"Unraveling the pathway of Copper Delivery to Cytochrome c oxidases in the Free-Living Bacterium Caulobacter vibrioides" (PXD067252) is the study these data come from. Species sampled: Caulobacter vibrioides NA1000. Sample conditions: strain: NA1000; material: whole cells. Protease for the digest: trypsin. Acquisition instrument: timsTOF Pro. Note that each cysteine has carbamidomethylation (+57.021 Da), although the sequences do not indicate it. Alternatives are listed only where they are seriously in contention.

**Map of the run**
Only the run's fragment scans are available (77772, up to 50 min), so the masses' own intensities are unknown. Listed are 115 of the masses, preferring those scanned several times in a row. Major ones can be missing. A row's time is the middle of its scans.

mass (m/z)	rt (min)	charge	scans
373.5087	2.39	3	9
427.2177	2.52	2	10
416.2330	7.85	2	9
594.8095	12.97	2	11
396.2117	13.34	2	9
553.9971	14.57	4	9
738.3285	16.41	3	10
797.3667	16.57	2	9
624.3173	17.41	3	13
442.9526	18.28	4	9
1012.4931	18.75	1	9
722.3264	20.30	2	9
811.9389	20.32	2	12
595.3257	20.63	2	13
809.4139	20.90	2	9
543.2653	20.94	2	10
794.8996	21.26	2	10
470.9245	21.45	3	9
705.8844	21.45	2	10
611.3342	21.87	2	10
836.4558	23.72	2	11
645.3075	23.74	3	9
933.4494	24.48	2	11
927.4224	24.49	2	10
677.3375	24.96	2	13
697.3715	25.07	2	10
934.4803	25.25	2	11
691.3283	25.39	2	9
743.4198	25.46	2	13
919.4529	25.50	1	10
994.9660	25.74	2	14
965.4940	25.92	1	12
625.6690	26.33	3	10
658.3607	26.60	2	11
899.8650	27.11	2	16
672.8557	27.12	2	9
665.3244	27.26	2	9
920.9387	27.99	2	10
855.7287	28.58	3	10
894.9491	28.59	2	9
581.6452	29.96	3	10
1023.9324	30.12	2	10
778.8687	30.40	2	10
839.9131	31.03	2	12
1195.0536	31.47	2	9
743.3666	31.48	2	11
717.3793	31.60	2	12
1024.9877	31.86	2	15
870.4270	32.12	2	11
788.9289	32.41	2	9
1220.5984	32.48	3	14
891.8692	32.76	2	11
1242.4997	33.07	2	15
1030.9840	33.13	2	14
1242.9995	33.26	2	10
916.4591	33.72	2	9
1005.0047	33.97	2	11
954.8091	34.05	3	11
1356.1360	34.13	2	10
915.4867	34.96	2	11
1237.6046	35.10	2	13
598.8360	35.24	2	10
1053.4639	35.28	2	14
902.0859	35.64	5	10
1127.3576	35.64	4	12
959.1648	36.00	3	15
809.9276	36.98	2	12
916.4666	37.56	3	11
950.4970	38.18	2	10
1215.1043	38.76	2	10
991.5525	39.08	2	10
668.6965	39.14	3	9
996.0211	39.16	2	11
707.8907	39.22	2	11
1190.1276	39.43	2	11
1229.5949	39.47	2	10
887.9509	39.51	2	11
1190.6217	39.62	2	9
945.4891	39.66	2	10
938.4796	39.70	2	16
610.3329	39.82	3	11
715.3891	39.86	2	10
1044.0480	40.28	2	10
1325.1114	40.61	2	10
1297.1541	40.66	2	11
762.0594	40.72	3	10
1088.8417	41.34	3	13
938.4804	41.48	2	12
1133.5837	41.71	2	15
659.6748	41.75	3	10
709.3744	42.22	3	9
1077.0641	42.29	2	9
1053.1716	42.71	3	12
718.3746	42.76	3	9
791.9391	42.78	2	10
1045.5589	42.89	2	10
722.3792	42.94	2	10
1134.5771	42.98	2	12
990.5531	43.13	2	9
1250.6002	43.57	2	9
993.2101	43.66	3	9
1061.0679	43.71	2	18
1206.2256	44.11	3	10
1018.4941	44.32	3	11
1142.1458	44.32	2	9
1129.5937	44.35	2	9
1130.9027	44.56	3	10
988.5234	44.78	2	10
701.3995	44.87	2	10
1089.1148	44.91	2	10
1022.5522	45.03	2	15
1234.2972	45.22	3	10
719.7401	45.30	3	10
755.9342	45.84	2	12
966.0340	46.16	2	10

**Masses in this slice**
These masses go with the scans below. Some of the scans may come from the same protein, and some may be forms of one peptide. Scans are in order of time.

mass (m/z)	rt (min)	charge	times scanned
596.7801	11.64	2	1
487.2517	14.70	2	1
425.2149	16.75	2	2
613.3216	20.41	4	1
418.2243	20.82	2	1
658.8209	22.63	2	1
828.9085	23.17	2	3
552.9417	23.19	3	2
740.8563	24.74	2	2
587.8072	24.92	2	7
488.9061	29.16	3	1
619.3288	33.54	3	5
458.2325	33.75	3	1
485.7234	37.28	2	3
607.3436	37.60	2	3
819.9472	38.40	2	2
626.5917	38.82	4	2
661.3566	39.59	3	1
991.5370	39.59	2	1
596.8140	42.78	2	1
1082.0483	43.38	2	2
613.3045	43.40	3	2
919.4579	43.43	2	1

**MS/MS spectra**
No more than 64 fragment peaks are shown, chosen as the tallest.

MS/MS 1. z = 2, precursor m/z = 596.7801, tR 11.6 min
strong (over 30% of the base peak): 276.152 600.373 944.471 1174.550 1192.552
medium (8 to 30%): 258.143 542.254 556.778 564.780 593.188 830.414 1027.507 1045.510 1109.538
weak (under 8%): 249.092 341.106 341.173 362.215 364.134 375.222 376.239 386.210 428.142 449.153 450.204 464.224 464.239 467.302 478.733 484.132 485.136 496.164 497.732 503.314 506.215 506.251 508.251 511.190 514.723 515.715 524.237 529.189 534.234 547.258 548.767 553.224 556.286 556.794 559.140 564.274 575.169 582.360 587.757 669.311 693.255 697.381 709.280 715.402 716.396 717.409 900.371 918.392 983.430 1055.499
Fragment annotation: 276.152 (y2 +EK) | 375.222 (y3 +V) | 503.314 (y4 +K) | 600.373 (y5 +P) | 715.402 (y6 +D) | 830.414 (y7 +D) | 944.471 (y8 +N) | 1045.510 (y9 +T) | 249.092 (b2 +M(ox)T) | 593.188 (b5 +NDD) | 258.143 (y2-H2O) | 582.360 (y5-H2O) | 697.381 (y6-H2O) | 464.224 (y8-NH3++) | 1027.507 (y9-H2O) | 529.189 (b5-CH4SO) | 575.169 (b5-H2O) | 900.371 (b8-NH3) | 450.204 (b8-H2O++) | 514.723 (b9-H2O++) | 564.780 (precursor-CH4SO++) | 1192.552 (precursor)
Peptide matches:
1) M(ox)TNDDPKVEK (firm, 99%)
Source protein: Disulfide bond formation protein B (CCNA_02279, A0A0H3CBN9)

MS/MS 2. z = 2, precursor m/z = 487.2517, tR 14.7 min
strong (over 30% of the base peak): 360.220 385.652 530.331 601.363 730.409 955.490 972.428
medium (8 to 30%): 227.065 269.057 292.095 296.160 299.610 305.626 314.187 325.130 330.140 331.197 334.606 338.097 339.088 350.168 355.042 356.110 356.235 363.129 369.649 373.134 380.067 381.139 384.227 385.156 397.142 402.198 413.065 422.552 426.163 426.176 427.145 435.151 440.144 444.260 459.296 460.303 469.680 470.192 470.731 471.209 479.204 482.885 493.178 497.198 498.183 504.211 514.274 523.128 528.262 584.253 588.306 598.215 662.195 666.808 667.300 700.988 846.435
Fragment annotation: 360.220 (y4) | 459.296 (y5 +V) | 530.331 (y6 +A) | 601.363 (y7 +A) | 730.409 (y8 +E) | 373.134 (b3 +QDE) | 227.065 (b2-NH3) | 356.110 (b3-NH3) | 426.163 (b4-H2O) | 427.145 (b4-NH3) | 497.198 (b5-H2O) | 498.183 (b5-NH3) | 667.300 (b7-H2O)
Peptide matches:
1) QDEAAVAAAK (firm, 99%)
Source protein: HTH luxR-type domain-containing protein (CCNA_03016, A0A0H3CC44)

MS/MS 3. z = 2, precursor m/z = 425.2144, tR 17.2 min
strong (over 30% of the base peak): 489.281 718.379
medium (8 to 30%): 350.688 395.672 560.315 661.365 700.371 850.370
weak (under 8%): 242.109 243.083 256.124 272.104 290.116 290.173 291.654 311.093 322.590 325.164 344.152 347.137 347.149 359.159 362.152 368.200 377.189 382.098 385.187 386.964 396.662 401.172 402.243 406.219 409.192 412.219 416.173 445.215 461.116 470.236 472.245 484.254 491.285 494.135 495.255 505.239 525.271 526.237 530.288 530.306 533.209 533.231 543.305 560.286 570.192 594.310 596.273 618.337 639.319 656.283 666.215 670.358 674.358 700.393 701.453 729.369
Fragment annotation: 402.243 (y3 +LNR) | 489.281 (y4 +S) | 560.315 (y5 +A) | 661.365 (y6 +T) | 718.379 (y7 +G) | 290.116 (b3 +MGT) | 472.245 (y4-NH3) | 700.371 (y7-H2O) | 350.688 (y7-H2O++) | 272.104 (b3-H2O)
Peptide matches:
1) MGTASLNR (firm, 99%)
Source protein: Glycosyltransferase (CCNA_01065, A0A0H3C5G2)

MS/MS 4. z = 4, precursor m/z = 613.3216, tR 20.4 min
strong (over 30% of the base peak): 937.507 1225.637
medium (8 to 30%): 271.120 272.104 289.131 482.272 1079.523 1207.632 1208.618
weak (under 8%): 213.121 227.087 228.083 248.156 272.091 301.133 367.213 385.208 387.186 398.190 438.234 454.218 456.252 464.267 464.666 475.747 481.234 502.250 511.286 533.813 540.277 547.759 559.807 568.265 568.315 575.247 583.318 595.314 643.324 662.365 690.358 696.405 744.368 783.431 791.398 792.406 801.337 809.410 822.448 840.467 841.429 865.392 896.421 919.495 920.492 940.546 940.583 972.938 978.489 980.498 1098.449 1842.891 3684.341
Fragment annotation: -
Peptide matches: unknown

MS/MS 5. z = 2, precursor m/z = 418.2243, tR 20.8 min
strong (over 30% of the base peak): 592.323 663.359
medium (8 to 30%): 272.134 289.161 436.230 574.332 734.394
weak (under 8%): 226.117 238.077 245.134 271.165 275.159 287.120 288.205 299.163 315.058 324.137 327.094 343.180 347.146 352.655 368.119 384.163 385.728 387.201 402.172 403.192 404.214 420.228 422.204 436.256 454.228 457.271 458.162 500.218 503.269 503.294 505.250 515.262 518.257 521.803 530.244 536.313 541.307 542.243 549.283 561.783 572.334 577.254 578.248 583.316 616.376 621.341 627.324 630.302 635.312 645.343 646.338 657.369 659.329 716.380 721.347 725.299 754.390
Fragment annotation: 289.161 (y2 +NR) | 436.230 (y3 +F) | 592.323 (y5 +GV) | 663.359 (y6 +A) | 734.394 (y7 +A) | 272.134 (y2-NH3) | 646.338 (y6-NH3) | 226.117 (b3-H2O)
Peptide matches:
1) TAAGVFNR (firm, 99%)
Source protein: Cell division protein FtsL (ftsL, A0A0H3CB25)

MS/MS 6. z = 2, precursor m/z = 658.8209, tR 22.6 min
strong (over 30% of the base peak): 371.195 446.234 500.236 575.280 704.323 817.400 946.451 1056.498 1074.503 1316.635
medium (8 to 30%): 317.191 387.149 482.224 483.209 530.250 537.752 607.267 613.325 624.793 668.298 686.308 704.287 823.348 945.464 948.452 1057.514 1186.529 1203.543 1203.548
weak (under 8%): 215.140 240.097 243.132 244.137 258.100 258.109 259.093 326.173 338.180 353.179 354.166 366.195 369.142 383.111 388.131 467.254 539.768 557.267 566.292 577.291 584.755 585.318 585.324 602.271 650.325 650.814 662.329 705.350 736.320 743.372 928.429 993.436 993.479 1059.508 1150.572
Fragment annotation: 317.191 (y3 +AAR) | 446.234 (y4 +E) | 575.280 (y5 +E) | 704.323 (y6 +E) | 817.400 (y7 +I) | 946.451 (y8 +E) | 1074.503 (y9 +Q) | 537.752 (y9++) | 1203.548 (y10 +E) | 602.271 (y10++) | 243.132 (b2 +IE) | 371.195 (b3 +Q) | 500.236 (b4 +E) | 613.325 (b5 +I) | 557.267 (y5-H2O) | 686.308 (y6-H2O) | 928.429 (y8-H2O) | 1056.498 (y9-H2O) | 1186.529 (y10-NH3) | 353.179 (b3-H2O) | 354.166 (b3-NH3) | 482.224 (b4-H2O) | 483.209 (b4-NH3) | 215.140 (a2) | 585.324 (a5) | 1316.635 (precursor) | 240.097 (int EQ-H2O) | 258.109 (int EQ) | 259.093 (int EE) | 369.142 (int EQE-H2O) | 387.149 (int EQE)
Peptide matches:
1) IEQEIEEEAAR (firm, 99%)
Source protein: Cell division protein FtsL (ftsL, A0A0H3CB25)

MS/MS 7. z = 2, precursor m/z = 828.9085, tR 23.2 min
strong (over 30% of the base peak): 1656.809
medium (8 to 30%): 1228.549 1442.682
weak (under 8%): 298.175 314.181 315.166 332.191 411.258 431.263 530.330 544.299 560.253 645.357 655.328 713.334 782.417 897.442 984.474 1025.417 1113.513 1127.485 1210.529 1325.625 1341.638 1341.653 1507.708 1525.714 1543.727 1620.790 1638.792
Fragment annotation: 332.191 (y3 +QGK) | 431.263 (y4 +V) | 530.330 (y5 +V) | 645.357 (y6 +D) | 782.417 (y7 +H) | 897.442 (y8 +D) | 984.474 (y9 +S) | 1113.513 (y10 +E) | 1228.549 (y11 +D) | 1341.638 (y12 +I) | 1442.682 (y13 +T) | 1543.727 (y14 +T) | 544.299 (b5) | 1127.485 (b10) | 1325.625 (b12 +VV) | 314.181 (y3-H2O) | 315.166 (y3-NH3) | 1210.529 (y11-H2O) | 713.334 (y13-NH3++) | 1525.714 (y14-H2O) | 298.175 (b3-H2O) | 411.258 (b4-H2O) | 655.328 (b6-H2O) | 1656.809 (precursor)
Peptide matches:
1) ITTIDESDHDVVQGK (firm, 99%)
Source protein: Inositol-1-monophosphatase (suhB, Q9A3D5)

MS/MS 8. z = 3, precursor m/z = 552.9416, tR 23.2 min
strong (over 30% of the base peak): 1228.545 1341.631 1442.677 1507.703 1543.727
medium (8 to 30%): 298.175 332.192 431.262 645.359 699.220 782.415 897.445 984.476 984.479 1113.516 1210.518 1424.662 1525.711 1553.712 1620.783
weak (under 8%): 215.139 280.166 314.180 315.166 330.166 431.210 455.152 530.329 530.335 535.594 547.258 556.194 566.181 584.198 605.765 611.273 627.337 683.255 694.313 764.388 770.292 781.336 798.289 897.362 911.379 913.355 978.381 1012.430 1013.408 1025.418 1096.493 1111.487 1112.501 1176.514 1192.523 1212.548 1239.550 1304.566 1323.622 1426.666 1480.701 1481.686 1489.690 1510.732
The same neutral mass as scan 7, in a different charge state and at about the same time. The peaks in common include that scan's y7, y8, y9, y10, y11, y12, y13 and y14.
Fragment annotation: 332.192 (y3 +QGK) | 431.262 (y4 +V) | 530.329 (y5 +V) | 645.359 (y6 +D) | 782.415 (y7 +H) | 897.445 (y8 +D) | 984.476 (y9 +S) | 1113.516 (y10 +E) | 1228.545 (y11 +D) | 1341.631 (y12 +I) | 1442.677 (y13 +T) | 1543.727 (y14 +T) | 215.139 (b2 +IT) | 315.166 (y3-NH3) | 314.180 (y6-H2O++) | 1096.493 (y10-NH3) | 605.765 (y11-H2O++) | 1323.622 (y12-H2O) | 1424.662 (y13-H2O) | 1525.711 (y14-H2O) | 298.175 (b3-H2O) | 330.166 (int TID) | 455.152 (int SDHD)
Peptide matches:
1) ITTIDESDHDVVQGK (firm, 99%)
Source protein: Inositol-1-monophosphatase (suhB, Q9A3D5)

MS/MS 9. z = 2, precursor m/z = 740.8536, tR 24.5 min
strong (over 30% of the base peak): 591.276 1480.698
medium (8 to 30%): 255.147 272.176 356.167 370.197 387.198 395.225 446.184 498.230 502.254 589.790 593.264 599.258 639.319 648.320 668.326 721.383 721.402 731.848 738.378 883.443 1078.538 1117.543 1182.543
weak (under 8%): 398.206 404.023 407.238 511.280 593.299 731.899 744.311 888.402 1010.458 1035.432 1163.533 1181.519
Fragment annotation: 407.238 (y3 +M(ox)LK) | 593.299 (y5 +AD) | 721.383 (y6 +K) | 1181.519 (y10) | 591.276 (y10++) | 387.198 (b3 +WIS) | 888.402 (b7) | 1163.533 (y10-H2O) | 498.230 (b4-H2O) | 272.176 (a2) | 731.848 (precursor-H2O++)
Peptide matches:
1) WISEDEKADM(ox)LK (good, 90%)
Source protein: Glycosyltransferase (CCNA_01065, A0A0H3C5G2)

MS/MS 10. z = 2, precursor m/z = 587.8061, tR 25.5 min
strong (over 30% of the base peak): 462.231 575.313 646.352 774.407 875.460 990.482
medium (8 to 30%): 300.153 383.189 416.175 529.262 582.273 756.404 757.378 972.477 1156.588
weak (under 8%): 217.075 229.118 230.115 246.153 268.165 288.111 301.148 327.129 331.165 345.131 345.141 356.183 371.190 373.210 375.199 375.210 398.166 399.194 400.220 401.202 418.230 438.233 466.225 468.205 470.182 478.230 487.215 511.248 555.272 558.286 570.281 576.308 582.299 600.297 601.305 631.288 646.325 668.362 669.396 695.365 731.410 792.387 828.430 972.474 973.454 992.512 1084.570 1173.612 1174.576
Fragment annotation: 246.153 (y2 +AR) | 375.199 (y3 +E) | 462.231 (y4 +S) | 575.313 (y5 +I) | 646.352 (y6 +A) | 774.407 (y7 +Q) | 875.460 (y8 +T) | 438.233 (y8++) | 990.482 (y9 +D) | 300.153 (b3 +ALD) | 401.202 (b4 +T) | 529.262 (b5 +Q) | 600.297 (b6 +A) | 558.286 (y5-NH3) | 756.404 (y7-H2O) | 757.378 (y7-NH3) | 972.474 (y9-H2O) | 973.454 (y9-NH3) | 383.189 (b4-H2O) | 511.248 (b5-H2O) | 695.365 (b7-H2O) | 373.210 (a4) | 229.118 (int LD) | 230.115 (int TQ) | 301.148 (int TQA) | 327.129 (int DTQ-H2O) | 345.141 (int DTQ) | 400.220 (int QAIS) | 416.175 (int DTQA)
Peptide matches:
1) ALDTQAISEAR (firm, 99%)
Source protein: Glycosyltransferase (CCNA_01065, A0A0H3C5G2)

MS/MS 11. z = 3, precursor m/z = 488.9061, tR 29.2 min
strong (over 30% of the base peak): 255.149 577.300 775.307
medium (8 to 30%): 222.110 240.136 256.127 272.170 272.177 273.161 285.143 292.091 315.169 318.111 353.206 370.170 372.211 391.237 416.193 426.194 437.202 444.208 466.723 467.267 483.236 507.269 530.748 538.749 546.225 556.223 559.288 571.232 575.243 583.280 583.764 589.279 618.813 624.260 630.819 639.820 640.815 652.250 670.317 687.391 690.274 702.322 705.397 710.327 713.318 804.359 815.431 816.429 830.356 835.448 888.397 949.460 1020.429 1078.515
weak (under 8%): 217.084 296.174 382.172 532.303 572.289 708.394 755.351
Against scan 9, the neutral mass is about 16.00 Da lighter. Shared peaks include scan 9's b7. Shifted by that mass, divided by the ion's charge: that scan's y3 to 391.237, y5 to 577.300, y6 to 705.397, y10++ to 583.280.
Fragment annotation: 391.237 (y3 +MLK) | 577.300 (y5 +AD) | 705.397 (y6 +K) | 353.206 (y6++) | 949.460 (y8 +DE) | 1078.515 (y9 +E) | 583.280 (y10++ +S) | 639.820 (y11++ +I) | 888.397 (b7) | 559.288 (y5-H2O) | 687.391 (y6-H2O) | 816.429 (y7-H2O) | 466.723 (y8-NH3++) | 530.748 (y9-H2O++) | 630.819 (y11-H2O++) | 272.177 (a2) | 483.236 (precursor-NH3+++) | 315.169 (int KAD) | 318.111 (int ADM) | 444.208 (int DEKA)
Peptide matches:
1) WISEDEKADMLK (firm, 99%)
Source protein: Glycosyltransferase (CCNA_01065, A0A0H3C5G2)

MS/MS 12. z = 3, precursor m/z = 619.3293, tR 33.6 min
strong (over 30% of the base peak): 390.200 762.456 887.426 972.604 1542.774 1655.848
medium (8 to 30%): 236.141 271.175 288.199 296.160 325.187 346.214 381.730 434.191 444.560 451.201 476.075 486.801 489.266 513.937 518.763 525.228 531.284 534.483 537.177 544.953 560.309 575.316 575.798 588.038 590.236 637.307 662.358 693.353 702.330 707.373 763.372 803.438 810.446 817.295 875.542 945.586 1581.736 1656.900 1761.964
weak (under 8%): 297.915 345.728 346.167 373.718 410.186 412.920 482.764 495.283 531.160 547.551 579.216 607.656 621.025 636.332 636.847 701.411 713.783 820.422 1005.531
Fragment annotation: -
Peptide matches: unassigned

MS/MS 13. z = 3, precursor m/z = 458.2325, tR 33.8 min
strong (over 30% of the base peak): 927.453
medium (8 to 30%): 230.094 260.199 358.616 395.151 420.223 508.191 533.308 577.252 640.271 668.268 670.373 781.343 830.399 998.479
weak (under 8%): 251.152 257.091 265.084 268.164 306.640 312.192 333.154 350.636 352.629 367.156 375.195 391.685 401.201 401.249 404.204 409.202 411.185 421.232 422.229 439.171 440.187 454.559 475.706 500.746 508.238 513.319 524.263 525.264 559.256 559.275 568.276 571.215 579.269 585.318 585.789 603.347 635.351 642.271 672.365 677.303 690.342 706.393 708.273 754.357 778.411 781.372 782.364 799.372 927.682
Fragment annotation: 260.199 (y2 +LK) | 420.223 (y3 +C) | 533.308 (y4 +L) | 670.373 (y5 +H) | 830.399 (y6 +C) | 927.453 (y7 +P) | 998.479 (y8 +A) | 375.195 (b4) | 395.151 (int PCH) | 524.263 (int HLCL) | 781.343 (int PCHLCL)
Peptide matches:
1) FGGLAPCHLCLK (firm, 99%)
Source protein: Disulfide bond formation protein B (CCNA_02279, A0A0H3CBN9)

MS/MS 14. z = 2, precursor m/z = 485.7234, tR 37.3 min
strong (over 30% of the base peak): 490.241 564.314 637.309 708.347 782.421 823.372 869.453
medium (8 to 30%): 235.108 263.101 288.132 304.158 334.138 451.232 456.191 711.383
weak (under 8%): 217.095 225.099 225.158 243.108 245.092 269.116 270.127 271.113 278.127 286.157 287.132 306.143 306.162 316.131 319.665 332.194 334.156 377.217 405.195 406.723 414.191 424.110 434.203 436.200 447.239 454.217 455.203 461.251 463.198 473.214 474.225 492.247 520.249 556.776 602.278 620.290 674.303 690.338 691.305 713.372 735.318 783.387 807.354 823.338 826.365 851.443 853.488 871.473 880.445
Fragment annotation: 304.158 (y2 +ER) | 490.241 (y3 +W) | 637.309 (y4 +F) | 708.347 (y5 +A) | 823.372 (y6 +D) | 263.101 (b2 +FD) | 334.138 (b3 +A) | 287.132 (y2-NH3) | 473.214 (y3-NH3) | 620.290 (y4-NH3) | 690.338 (y5-H2O) | 245.092 (b2-H2O) | 316.131 (b3-H2O) | 463.198 (b4-H2O) | 235.108 (a2) | 306.143 (a3) | 306.162 (int FW-CO) | 334.156 (int FW) | 405.195 (int AFW)
Peptide matches:
1) FDAFWER (firm, 99%)
Source protein: Inositol-1-monophosphatase (suhB, Q9A3D5)
Likely also present: VSAFLFER (2+, m/z 484.76): 451.232 (y3) | 564.314 (y4) | 711.383 (y5) | 782.421 (y6) | 869.453 (y7)

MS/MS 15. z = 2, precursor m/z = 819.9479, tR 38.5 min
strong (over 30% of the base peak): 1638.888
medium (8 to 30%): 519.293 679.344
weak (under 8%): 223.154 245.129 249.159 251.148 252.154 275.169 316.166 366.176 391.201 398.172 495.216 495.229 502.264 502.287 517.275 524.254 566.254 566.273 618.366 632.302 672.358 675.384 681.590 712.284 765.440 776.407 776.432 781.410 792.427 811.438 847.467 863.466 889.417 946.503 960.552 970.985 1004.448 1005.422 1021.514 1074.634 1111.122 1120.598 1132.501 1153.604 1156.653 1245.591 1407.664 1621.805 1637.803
Fragment annotation: 275.169 (y3 +AGK) | 519.293 (y5 +PF) | 618.366 (y6 +V) | 675.384 (y7 +G) | 776.432 (y8 +T) | 847.467 (y9 +A) | 960.552 (y10 +L) | 251.148 (b2 +HL) | 366.176 (b3 +D) | 495.216 (b4 +E) | 566.254 (b5 +A) | 679.344 (b6 +I) | 792.427 (b7 +L) | 863.466 (b8 +A) | 1021.514 (b10 +TG) | 1120.598 (b11 +V) | 502.264 (y5-NH3) | 946.503 (b9-H2O) | 223.154 (a2) | 811.438 (precursor-NH3++) | 1638.888 (precursor) | 316.166 (int PFA)
Peptide matches:
1) HLDEAILATGVPFAGK (firm, 99%)
Source protein: Inositol-1-monophosphatase (suhB, Q9A3D5)

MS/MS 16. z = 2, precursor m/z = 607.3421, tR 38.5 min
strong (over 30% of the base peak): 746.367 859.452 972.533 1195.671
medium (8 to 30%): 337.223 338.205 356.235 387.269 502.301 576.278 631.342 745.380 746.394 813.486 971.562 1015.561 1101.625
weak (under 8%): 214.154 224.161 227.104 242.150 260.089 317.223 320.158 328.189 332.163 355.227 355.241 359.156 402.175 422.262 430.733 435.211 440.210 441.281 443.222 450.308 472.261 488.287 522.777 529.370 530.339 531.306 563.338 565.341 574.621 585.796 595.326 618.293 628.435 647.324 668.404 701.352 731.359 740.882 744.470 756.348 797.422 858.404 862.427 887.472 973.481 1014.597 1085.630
Fragment annotation: 317.223 (y3 +LGK) | 859.452 (y9) | 972.533 (y10 +I) | 1085.630 (y11 +L) | 242.150 (b2 +QL) | 355.241 (b3 +I) | 337.223 (b3-H2O) | 338.205 (b3-NH3) | 214.154 (a2)
Peptide matches:
1) QLIDDAAAVLGK (good, 90%)
Source protein: DUF1778 domain-containing protein (CA606_10580, A0A290MZS6)

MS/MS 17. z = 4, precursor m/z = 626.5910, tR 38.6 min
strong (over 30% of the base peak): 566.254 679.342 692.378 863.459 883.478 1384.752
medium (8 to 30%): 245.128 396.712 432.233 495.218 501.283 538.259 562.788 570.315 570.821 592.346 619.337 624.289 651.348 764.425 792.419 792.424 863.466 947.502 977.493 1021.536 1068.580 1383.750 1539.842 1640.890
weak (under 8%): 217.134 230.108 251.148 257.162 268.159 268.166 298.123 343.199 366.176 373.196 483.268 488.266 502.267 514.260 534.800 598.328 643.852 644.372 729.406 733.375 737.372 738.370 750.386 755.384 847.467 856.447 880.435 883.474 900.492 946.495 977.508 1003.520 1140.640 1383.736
Against scan 15, this peptide measures about 864.45 Da heavier. Shared peaks include scan 15's b2, b3, b4, b5, b6, b7, b8 and b10. Shifted by that mass: that scan's y5 to 1383.750 (y13 here), y7 to 1539.842 (y15 here), y8 to 1640.890 (y16 here).
Fragment annotation: 268.166 (y4++) | 592.346 (y5 +G) | 729.406 (y6 +H) | 883.478 (y8 +PG) | 1068.580 (y10 +GK) | 534.800 (y10++) | 570.315 (y11++ +A) | 643.852 (y12++ +F) | 1383.750 (y13 +P) | 692.378 (y13++) | 1539.842 (y15 +GV) | 1640.890 (y16 +T) | 251.148 (b2 +HL) | 366.176 (b3 +D) | 495.218 (b4 +E) | 566.254 (b5 +A) | 679.342 (b6 +I) | 792.424 (b7 +L) | 396.712 (b7++) | 863.459 (b8 +A) | 432.233 (b8++) | 1021.536 (b10 +TG) | 847.467 (y17-H2O++) | 946.495 (b9-H2O) | 1003.520 (b10-H2O) | 502.267 (b10-H2O++) | 947.502 (b19-H2O++) | 538.259 (a5) | 651.348 (a6) | 764.425 (a7) | 217.134 (int PF-CO) | 245.128 (int PF) | 257.162 (int AGK) | 343.199 (int LATG) | 501.283 (int PFAGK) | 624.289 (int PGHGQF) | 570.821 (y11++ 13C)
Peptide matches:
1) HLDEAILATGVPFAGKPGHGQFLK (firm, 99%)
Source protein: Inositol-1-monophosphatase (suhB, Q9A3D5)

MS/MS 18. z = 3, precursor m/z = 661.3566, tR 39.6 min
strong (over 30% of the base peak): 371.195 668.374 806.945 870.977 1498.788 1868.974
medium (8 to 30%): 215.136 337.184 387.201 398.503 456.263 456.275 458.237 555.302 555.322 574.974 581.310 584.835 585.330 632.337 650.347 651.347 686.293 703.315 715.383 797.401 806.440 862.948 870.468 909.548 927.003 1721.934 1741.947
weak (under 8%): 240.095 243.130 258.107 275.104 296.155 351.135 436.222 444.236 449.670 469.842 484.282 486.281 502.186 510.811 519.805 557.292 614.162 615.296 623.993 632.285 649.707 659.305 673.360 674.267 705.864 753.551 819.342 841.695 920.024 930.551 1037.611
Fragment annotation: 387.201 (y3 +PDR) | 458.237 (y4 +A) | 668.374 (y6 +PI) | 909.548 (y8 +LK) | 1037.611 (y9 +Q) | 584.835 (y10++ +M) | 650.347 (y11++ +M) | 1498.788 (y13 +AQ) | 806.440 (y14++ +L) | 870.468 (y15++ +Q) | 1868.974 (y16 +E) | 243.130 (b2 +IE) | 371.195 (b3 +Q) | 484.282 (b4 +L) | 555.322 (b5 +A) | 651.347 (y6-NH3) | 705.864 (y12-NH3++) | 1721.934 (y15-H2O) | 797.401 (b7-NH3) | 215.136 (a2) | 258.107 (int EQ)
Peptide matches:
1) IEQLAQMMQLKPIAPDR (firm, 99%)
Source protein: Cell division protein FtsL (ftsL, A0A0H3CB25)

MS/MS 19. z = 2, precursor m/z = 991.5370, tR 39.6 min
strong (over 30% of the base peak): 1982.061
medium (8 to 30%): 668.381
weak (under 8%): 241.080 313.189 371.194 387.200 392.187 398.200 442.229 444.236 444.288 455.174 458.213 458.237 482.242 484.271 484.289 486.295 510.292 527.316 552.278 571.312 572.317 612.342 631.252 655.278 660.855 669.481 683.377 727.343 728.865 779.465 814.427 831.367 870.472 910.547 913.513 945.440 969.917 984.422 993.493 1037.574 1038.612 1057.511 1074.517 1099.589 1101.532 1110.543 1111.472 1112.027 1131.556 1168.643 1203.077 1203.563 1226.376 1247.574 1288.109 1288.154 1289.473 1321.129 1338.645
Same neutral mass as scan 18, at another charge and at about the same time. Recurring here: scan 18's b3, b4, y3, y4, y6 and y15++.
Fragment annotation: 387.200 (y3 +PDR) | 458.237 (y4 +A) | 571.312 (y5 +I) | 668.381 (y6 +P) | 1168.643 (y10) | 870.472 (y15++) | 371.194 (b3 +IEQ) | 484.271 (b4 +L) | 683.377 (b6 +AQ) | 814.427 (b7 +M) | 945.440 (b8 +M) | 1982.061 (precursor)
Peptide matches:
1) IEQLAQMMQLKPIAPDR (firm, 99%)
Source protein: Cell division protein FtsL (ftsL, A0A0H3CB25)

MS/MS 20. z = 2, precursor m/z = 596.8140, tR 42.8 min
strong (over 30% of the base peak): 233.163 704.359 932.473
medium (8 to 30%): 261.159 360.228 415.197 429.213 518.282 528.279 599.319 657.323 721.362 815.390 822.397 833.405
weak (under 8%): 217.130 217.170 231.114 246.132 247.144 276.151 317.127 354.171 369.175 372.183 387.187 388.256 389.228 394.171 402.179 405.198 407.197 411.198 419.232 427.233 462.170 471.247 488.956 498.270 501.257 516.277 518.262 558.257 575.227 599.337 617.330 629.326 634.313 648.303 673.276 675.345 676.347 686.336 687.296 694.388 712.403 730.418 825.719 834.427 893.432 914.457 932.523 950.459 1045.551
Fragment annotation: 276.151 (y2 +EK) | 405.198 (y3 +E) | 518.282 (y4 +L) | 704.359 (y5 +W) | 833.405 (y6 +E) | 932.473 (y7 +V) | 1045.551 (y8 +I) | 261.159 (b2 +FI) | 360.228 (b3 +V) | 675.345 (b5 +EW) | 387.187 (y3-H2O) | 501.257 (y4-NH3) | 815.390 (y6-H2O) | 914.457 (y7-H2O) | 233.163 (a2) | 415.197 (int VEW) | 429.213 (int EWL) | 528.279 (int IVEW) | 558.257 (int EWLE)
Peptide matches:
1) FIVEWLEEK (firm, 99%)
Source protein: Glycosyltransferase (CCNA_01065, A0A0H3C5G2)

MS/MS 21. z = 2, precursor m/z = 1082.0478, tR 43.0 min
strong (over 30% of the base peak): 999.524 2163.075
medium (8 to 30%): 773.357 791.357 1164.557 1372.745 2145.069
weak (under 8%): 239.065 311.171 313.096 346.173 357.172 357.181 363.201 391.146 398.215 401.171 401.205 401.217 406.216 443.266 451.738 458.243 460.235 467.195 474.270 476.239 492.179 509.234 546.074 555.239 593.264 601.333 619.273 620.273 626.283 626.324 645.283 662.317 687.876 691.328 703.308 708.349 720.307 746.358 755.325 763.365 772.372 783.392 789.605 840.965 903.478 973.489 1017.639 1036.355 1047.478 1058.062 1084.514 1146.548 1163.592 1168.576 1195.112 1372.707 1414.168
Fragment annotation: 401.217 (y3 +PER) | 999.524 (y8) | 619.273 (b6) | 791.357 (b8 +AT) | 1164.557 (b11 +PLY) | 1146.548 (b11-H2O) | 763.365 (a8) | 2163.075 (precursor) | 401.205 (int LDAT)
Peptide matches:
1) AFN(deam)GLDATPLYPPIYQPER (tentative, 45%)
Source protein: Glycosyltransferase (CCNA_01065, A0A0H3C5G2), if the peptide is right

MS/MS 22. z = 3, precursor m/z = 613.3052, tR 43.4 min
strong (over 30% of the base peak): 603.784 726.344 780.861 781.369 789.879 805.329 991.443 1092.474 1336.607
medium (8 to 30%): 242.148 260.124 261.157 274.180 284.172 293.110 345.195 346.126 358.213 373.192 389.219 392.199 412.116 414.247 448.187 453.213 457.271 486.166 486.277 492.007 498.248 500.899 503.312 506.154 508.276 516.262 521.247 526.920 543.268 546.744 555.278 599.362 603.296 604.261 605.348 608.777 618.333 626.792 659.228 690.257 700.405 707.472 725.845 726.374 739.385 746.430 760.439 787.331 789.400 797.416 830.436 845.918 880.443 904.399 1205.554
Fragment annotation: 284.172 (y2 +HK) | 516.262 (y4 +MT) | 805.329 (y6 +CE) | 904.399 (y7 +V) | 991.443 (y8 +S) | 1092.474 (y9 +T) | 546.744 (y9++) | 1205.554 (y10 +L) | 603.296 (y10++) | 1336.607 (y11 +M) | 845.918 (y14++ +LQL) | 261.157 (b2 +FL) | 389.219 (b3 +Q) | 746.430 (b6 +LML) | 498.248 (y4-H2O) | 787.331 (y6-H2O) | 780.861 (y13-NH3++) | 830.436 (b7-NH3) | 358.213 (int LML) | 373.192 (int QLM) | 448.187 (int TSVC) | 486.277 (int LQLM) | 781.369 (y13-NH3++ 13C)
Peptide matches:
1) FLQLMLTSVCEMTHK (firm, 99%)
Source protein: Ketoacyl reductase hetN (hetN, A0A0H3C620)

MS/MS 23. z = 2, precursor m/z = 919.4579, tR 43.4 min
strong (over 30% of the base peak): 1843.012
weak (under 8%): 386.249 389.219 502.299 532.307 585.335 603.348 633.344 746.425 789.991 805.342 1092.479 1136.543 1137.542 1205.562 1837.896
Same neutral mass as scan 22, in a different charge state and at about the same time. The peaks in common include that scan's b3, b6, y6, y9 and y10.
Fragment annotation: 805.342 (y6) | 1092.479 (y9 +TSV) | 1205.562 (y10 +L) | 389.219 (b3 +FLQ) | 502.299 (b4 +L) | 633.344 (b5 +M) | 746.425 (b6 +L) | 1837.896 (precursor)
Peptide matches:
1) FLQLMLTSVCEMTHK (good, 90%)
Source protein: Ketoacyl reductase hetN (hetN, A0A0H3C620)

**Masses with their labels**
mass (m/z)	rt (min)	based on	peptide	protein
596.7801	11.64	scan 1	M(ox)TNDDPKVEK	Disulfide bond formation protein B (A0A0H3CBN9)
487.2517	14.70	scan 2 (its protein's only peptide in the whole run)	QDEAAVAAAK	HTH luxR-type domain-containing protein (A0A0H3CC44) (rests on one peptide)
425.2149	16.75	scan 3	MGTASLNR	Glycosyltransferase (A0A0H3C5G2)
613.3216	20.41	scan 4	unassigned	-
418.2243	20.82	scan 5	TAAGVFNR	ftsL
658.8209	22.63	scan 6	IEQEIEEEAAR	ftsL
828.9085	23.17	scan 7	ITTIDESDHDVVQGK	suhB
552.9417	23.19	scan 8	ITTIDESDHDVVQGK	suhB
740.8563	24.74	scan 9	WISEDEKADM(ox)LK	Glycosyltransferase (A0A0H3C5G2)
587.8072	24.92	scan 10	ALDTQAISEAR	Glycosyltransferase (A0A0H3C5G2)
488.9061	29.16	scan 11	WISEDEKADMLK	Glycosyltransferase (A0A0H3C5G2)
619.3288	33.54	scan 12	unassigned	-
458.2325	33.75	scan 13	FGGLAPCHLCLK	Disulfide bond formation protein B (A0A0H3CBN9)
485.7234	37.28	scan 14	FDAFWER	suhB
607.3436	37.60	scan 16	QLIDDAAAVLGK	DUF1778 domain-containing protein (A0A290MZS6)
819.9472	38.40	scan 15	HLDEAILATGVPFAGK	suhB
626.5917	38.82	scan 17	HLDEAILATGVPFAGKPGHGQFLK	suhB
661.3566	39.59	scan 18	IEQLAQMMQLKPIAPDR	ftsL
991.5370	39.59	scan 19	IEQLAQMMQLKPIAPDR	ftsL
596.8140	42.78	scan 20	FIVEWLEEK	Glycosyltransferase (A0A0H3C5G2)
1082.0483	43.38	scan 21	AFN(deam)GLDATPLYPPIYQPER (only a guess)	Glycosyltransferase (A0A0H3C5G2), if the peptide is right
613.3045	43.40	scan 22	FLQLMLTSVCEMTHK	hetN
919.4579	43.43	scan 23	FLQLMLTSVCEMTHK	hetN

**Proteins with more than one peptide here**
- Scans 1 and 13: 2 peptides of Disulfide bond formation protein B (CCNA_02279, A0A0H3CBN9). These scans cover residues 1-10 and 70-81 of its 209 residues.
- Scans 3, 9, 10, 11 and 20: 4 peptides of Glycosyltransferase (CCNA_01065, A0A0H3C5G2). These scans cover residues 19-27, 120-130, 235-246 and 321-328 of its 345 residues. Scan 21 may belong here too.
- Scans 5, 6, 18 and 19: 3 peptides of Cell division protein FtsL (ftsL, A0A0H3CB25). These scans cover residues 2-9, 49-59 and 76-92 of its 147 residues.
- Scans 7, 8, 14, 15 and 17: 4 peptides of Inositol-1-monophosphatase (suhB, Q9A3D5). These scans cover residues 142-165, 195-201 and 222-236 of its 256 residues.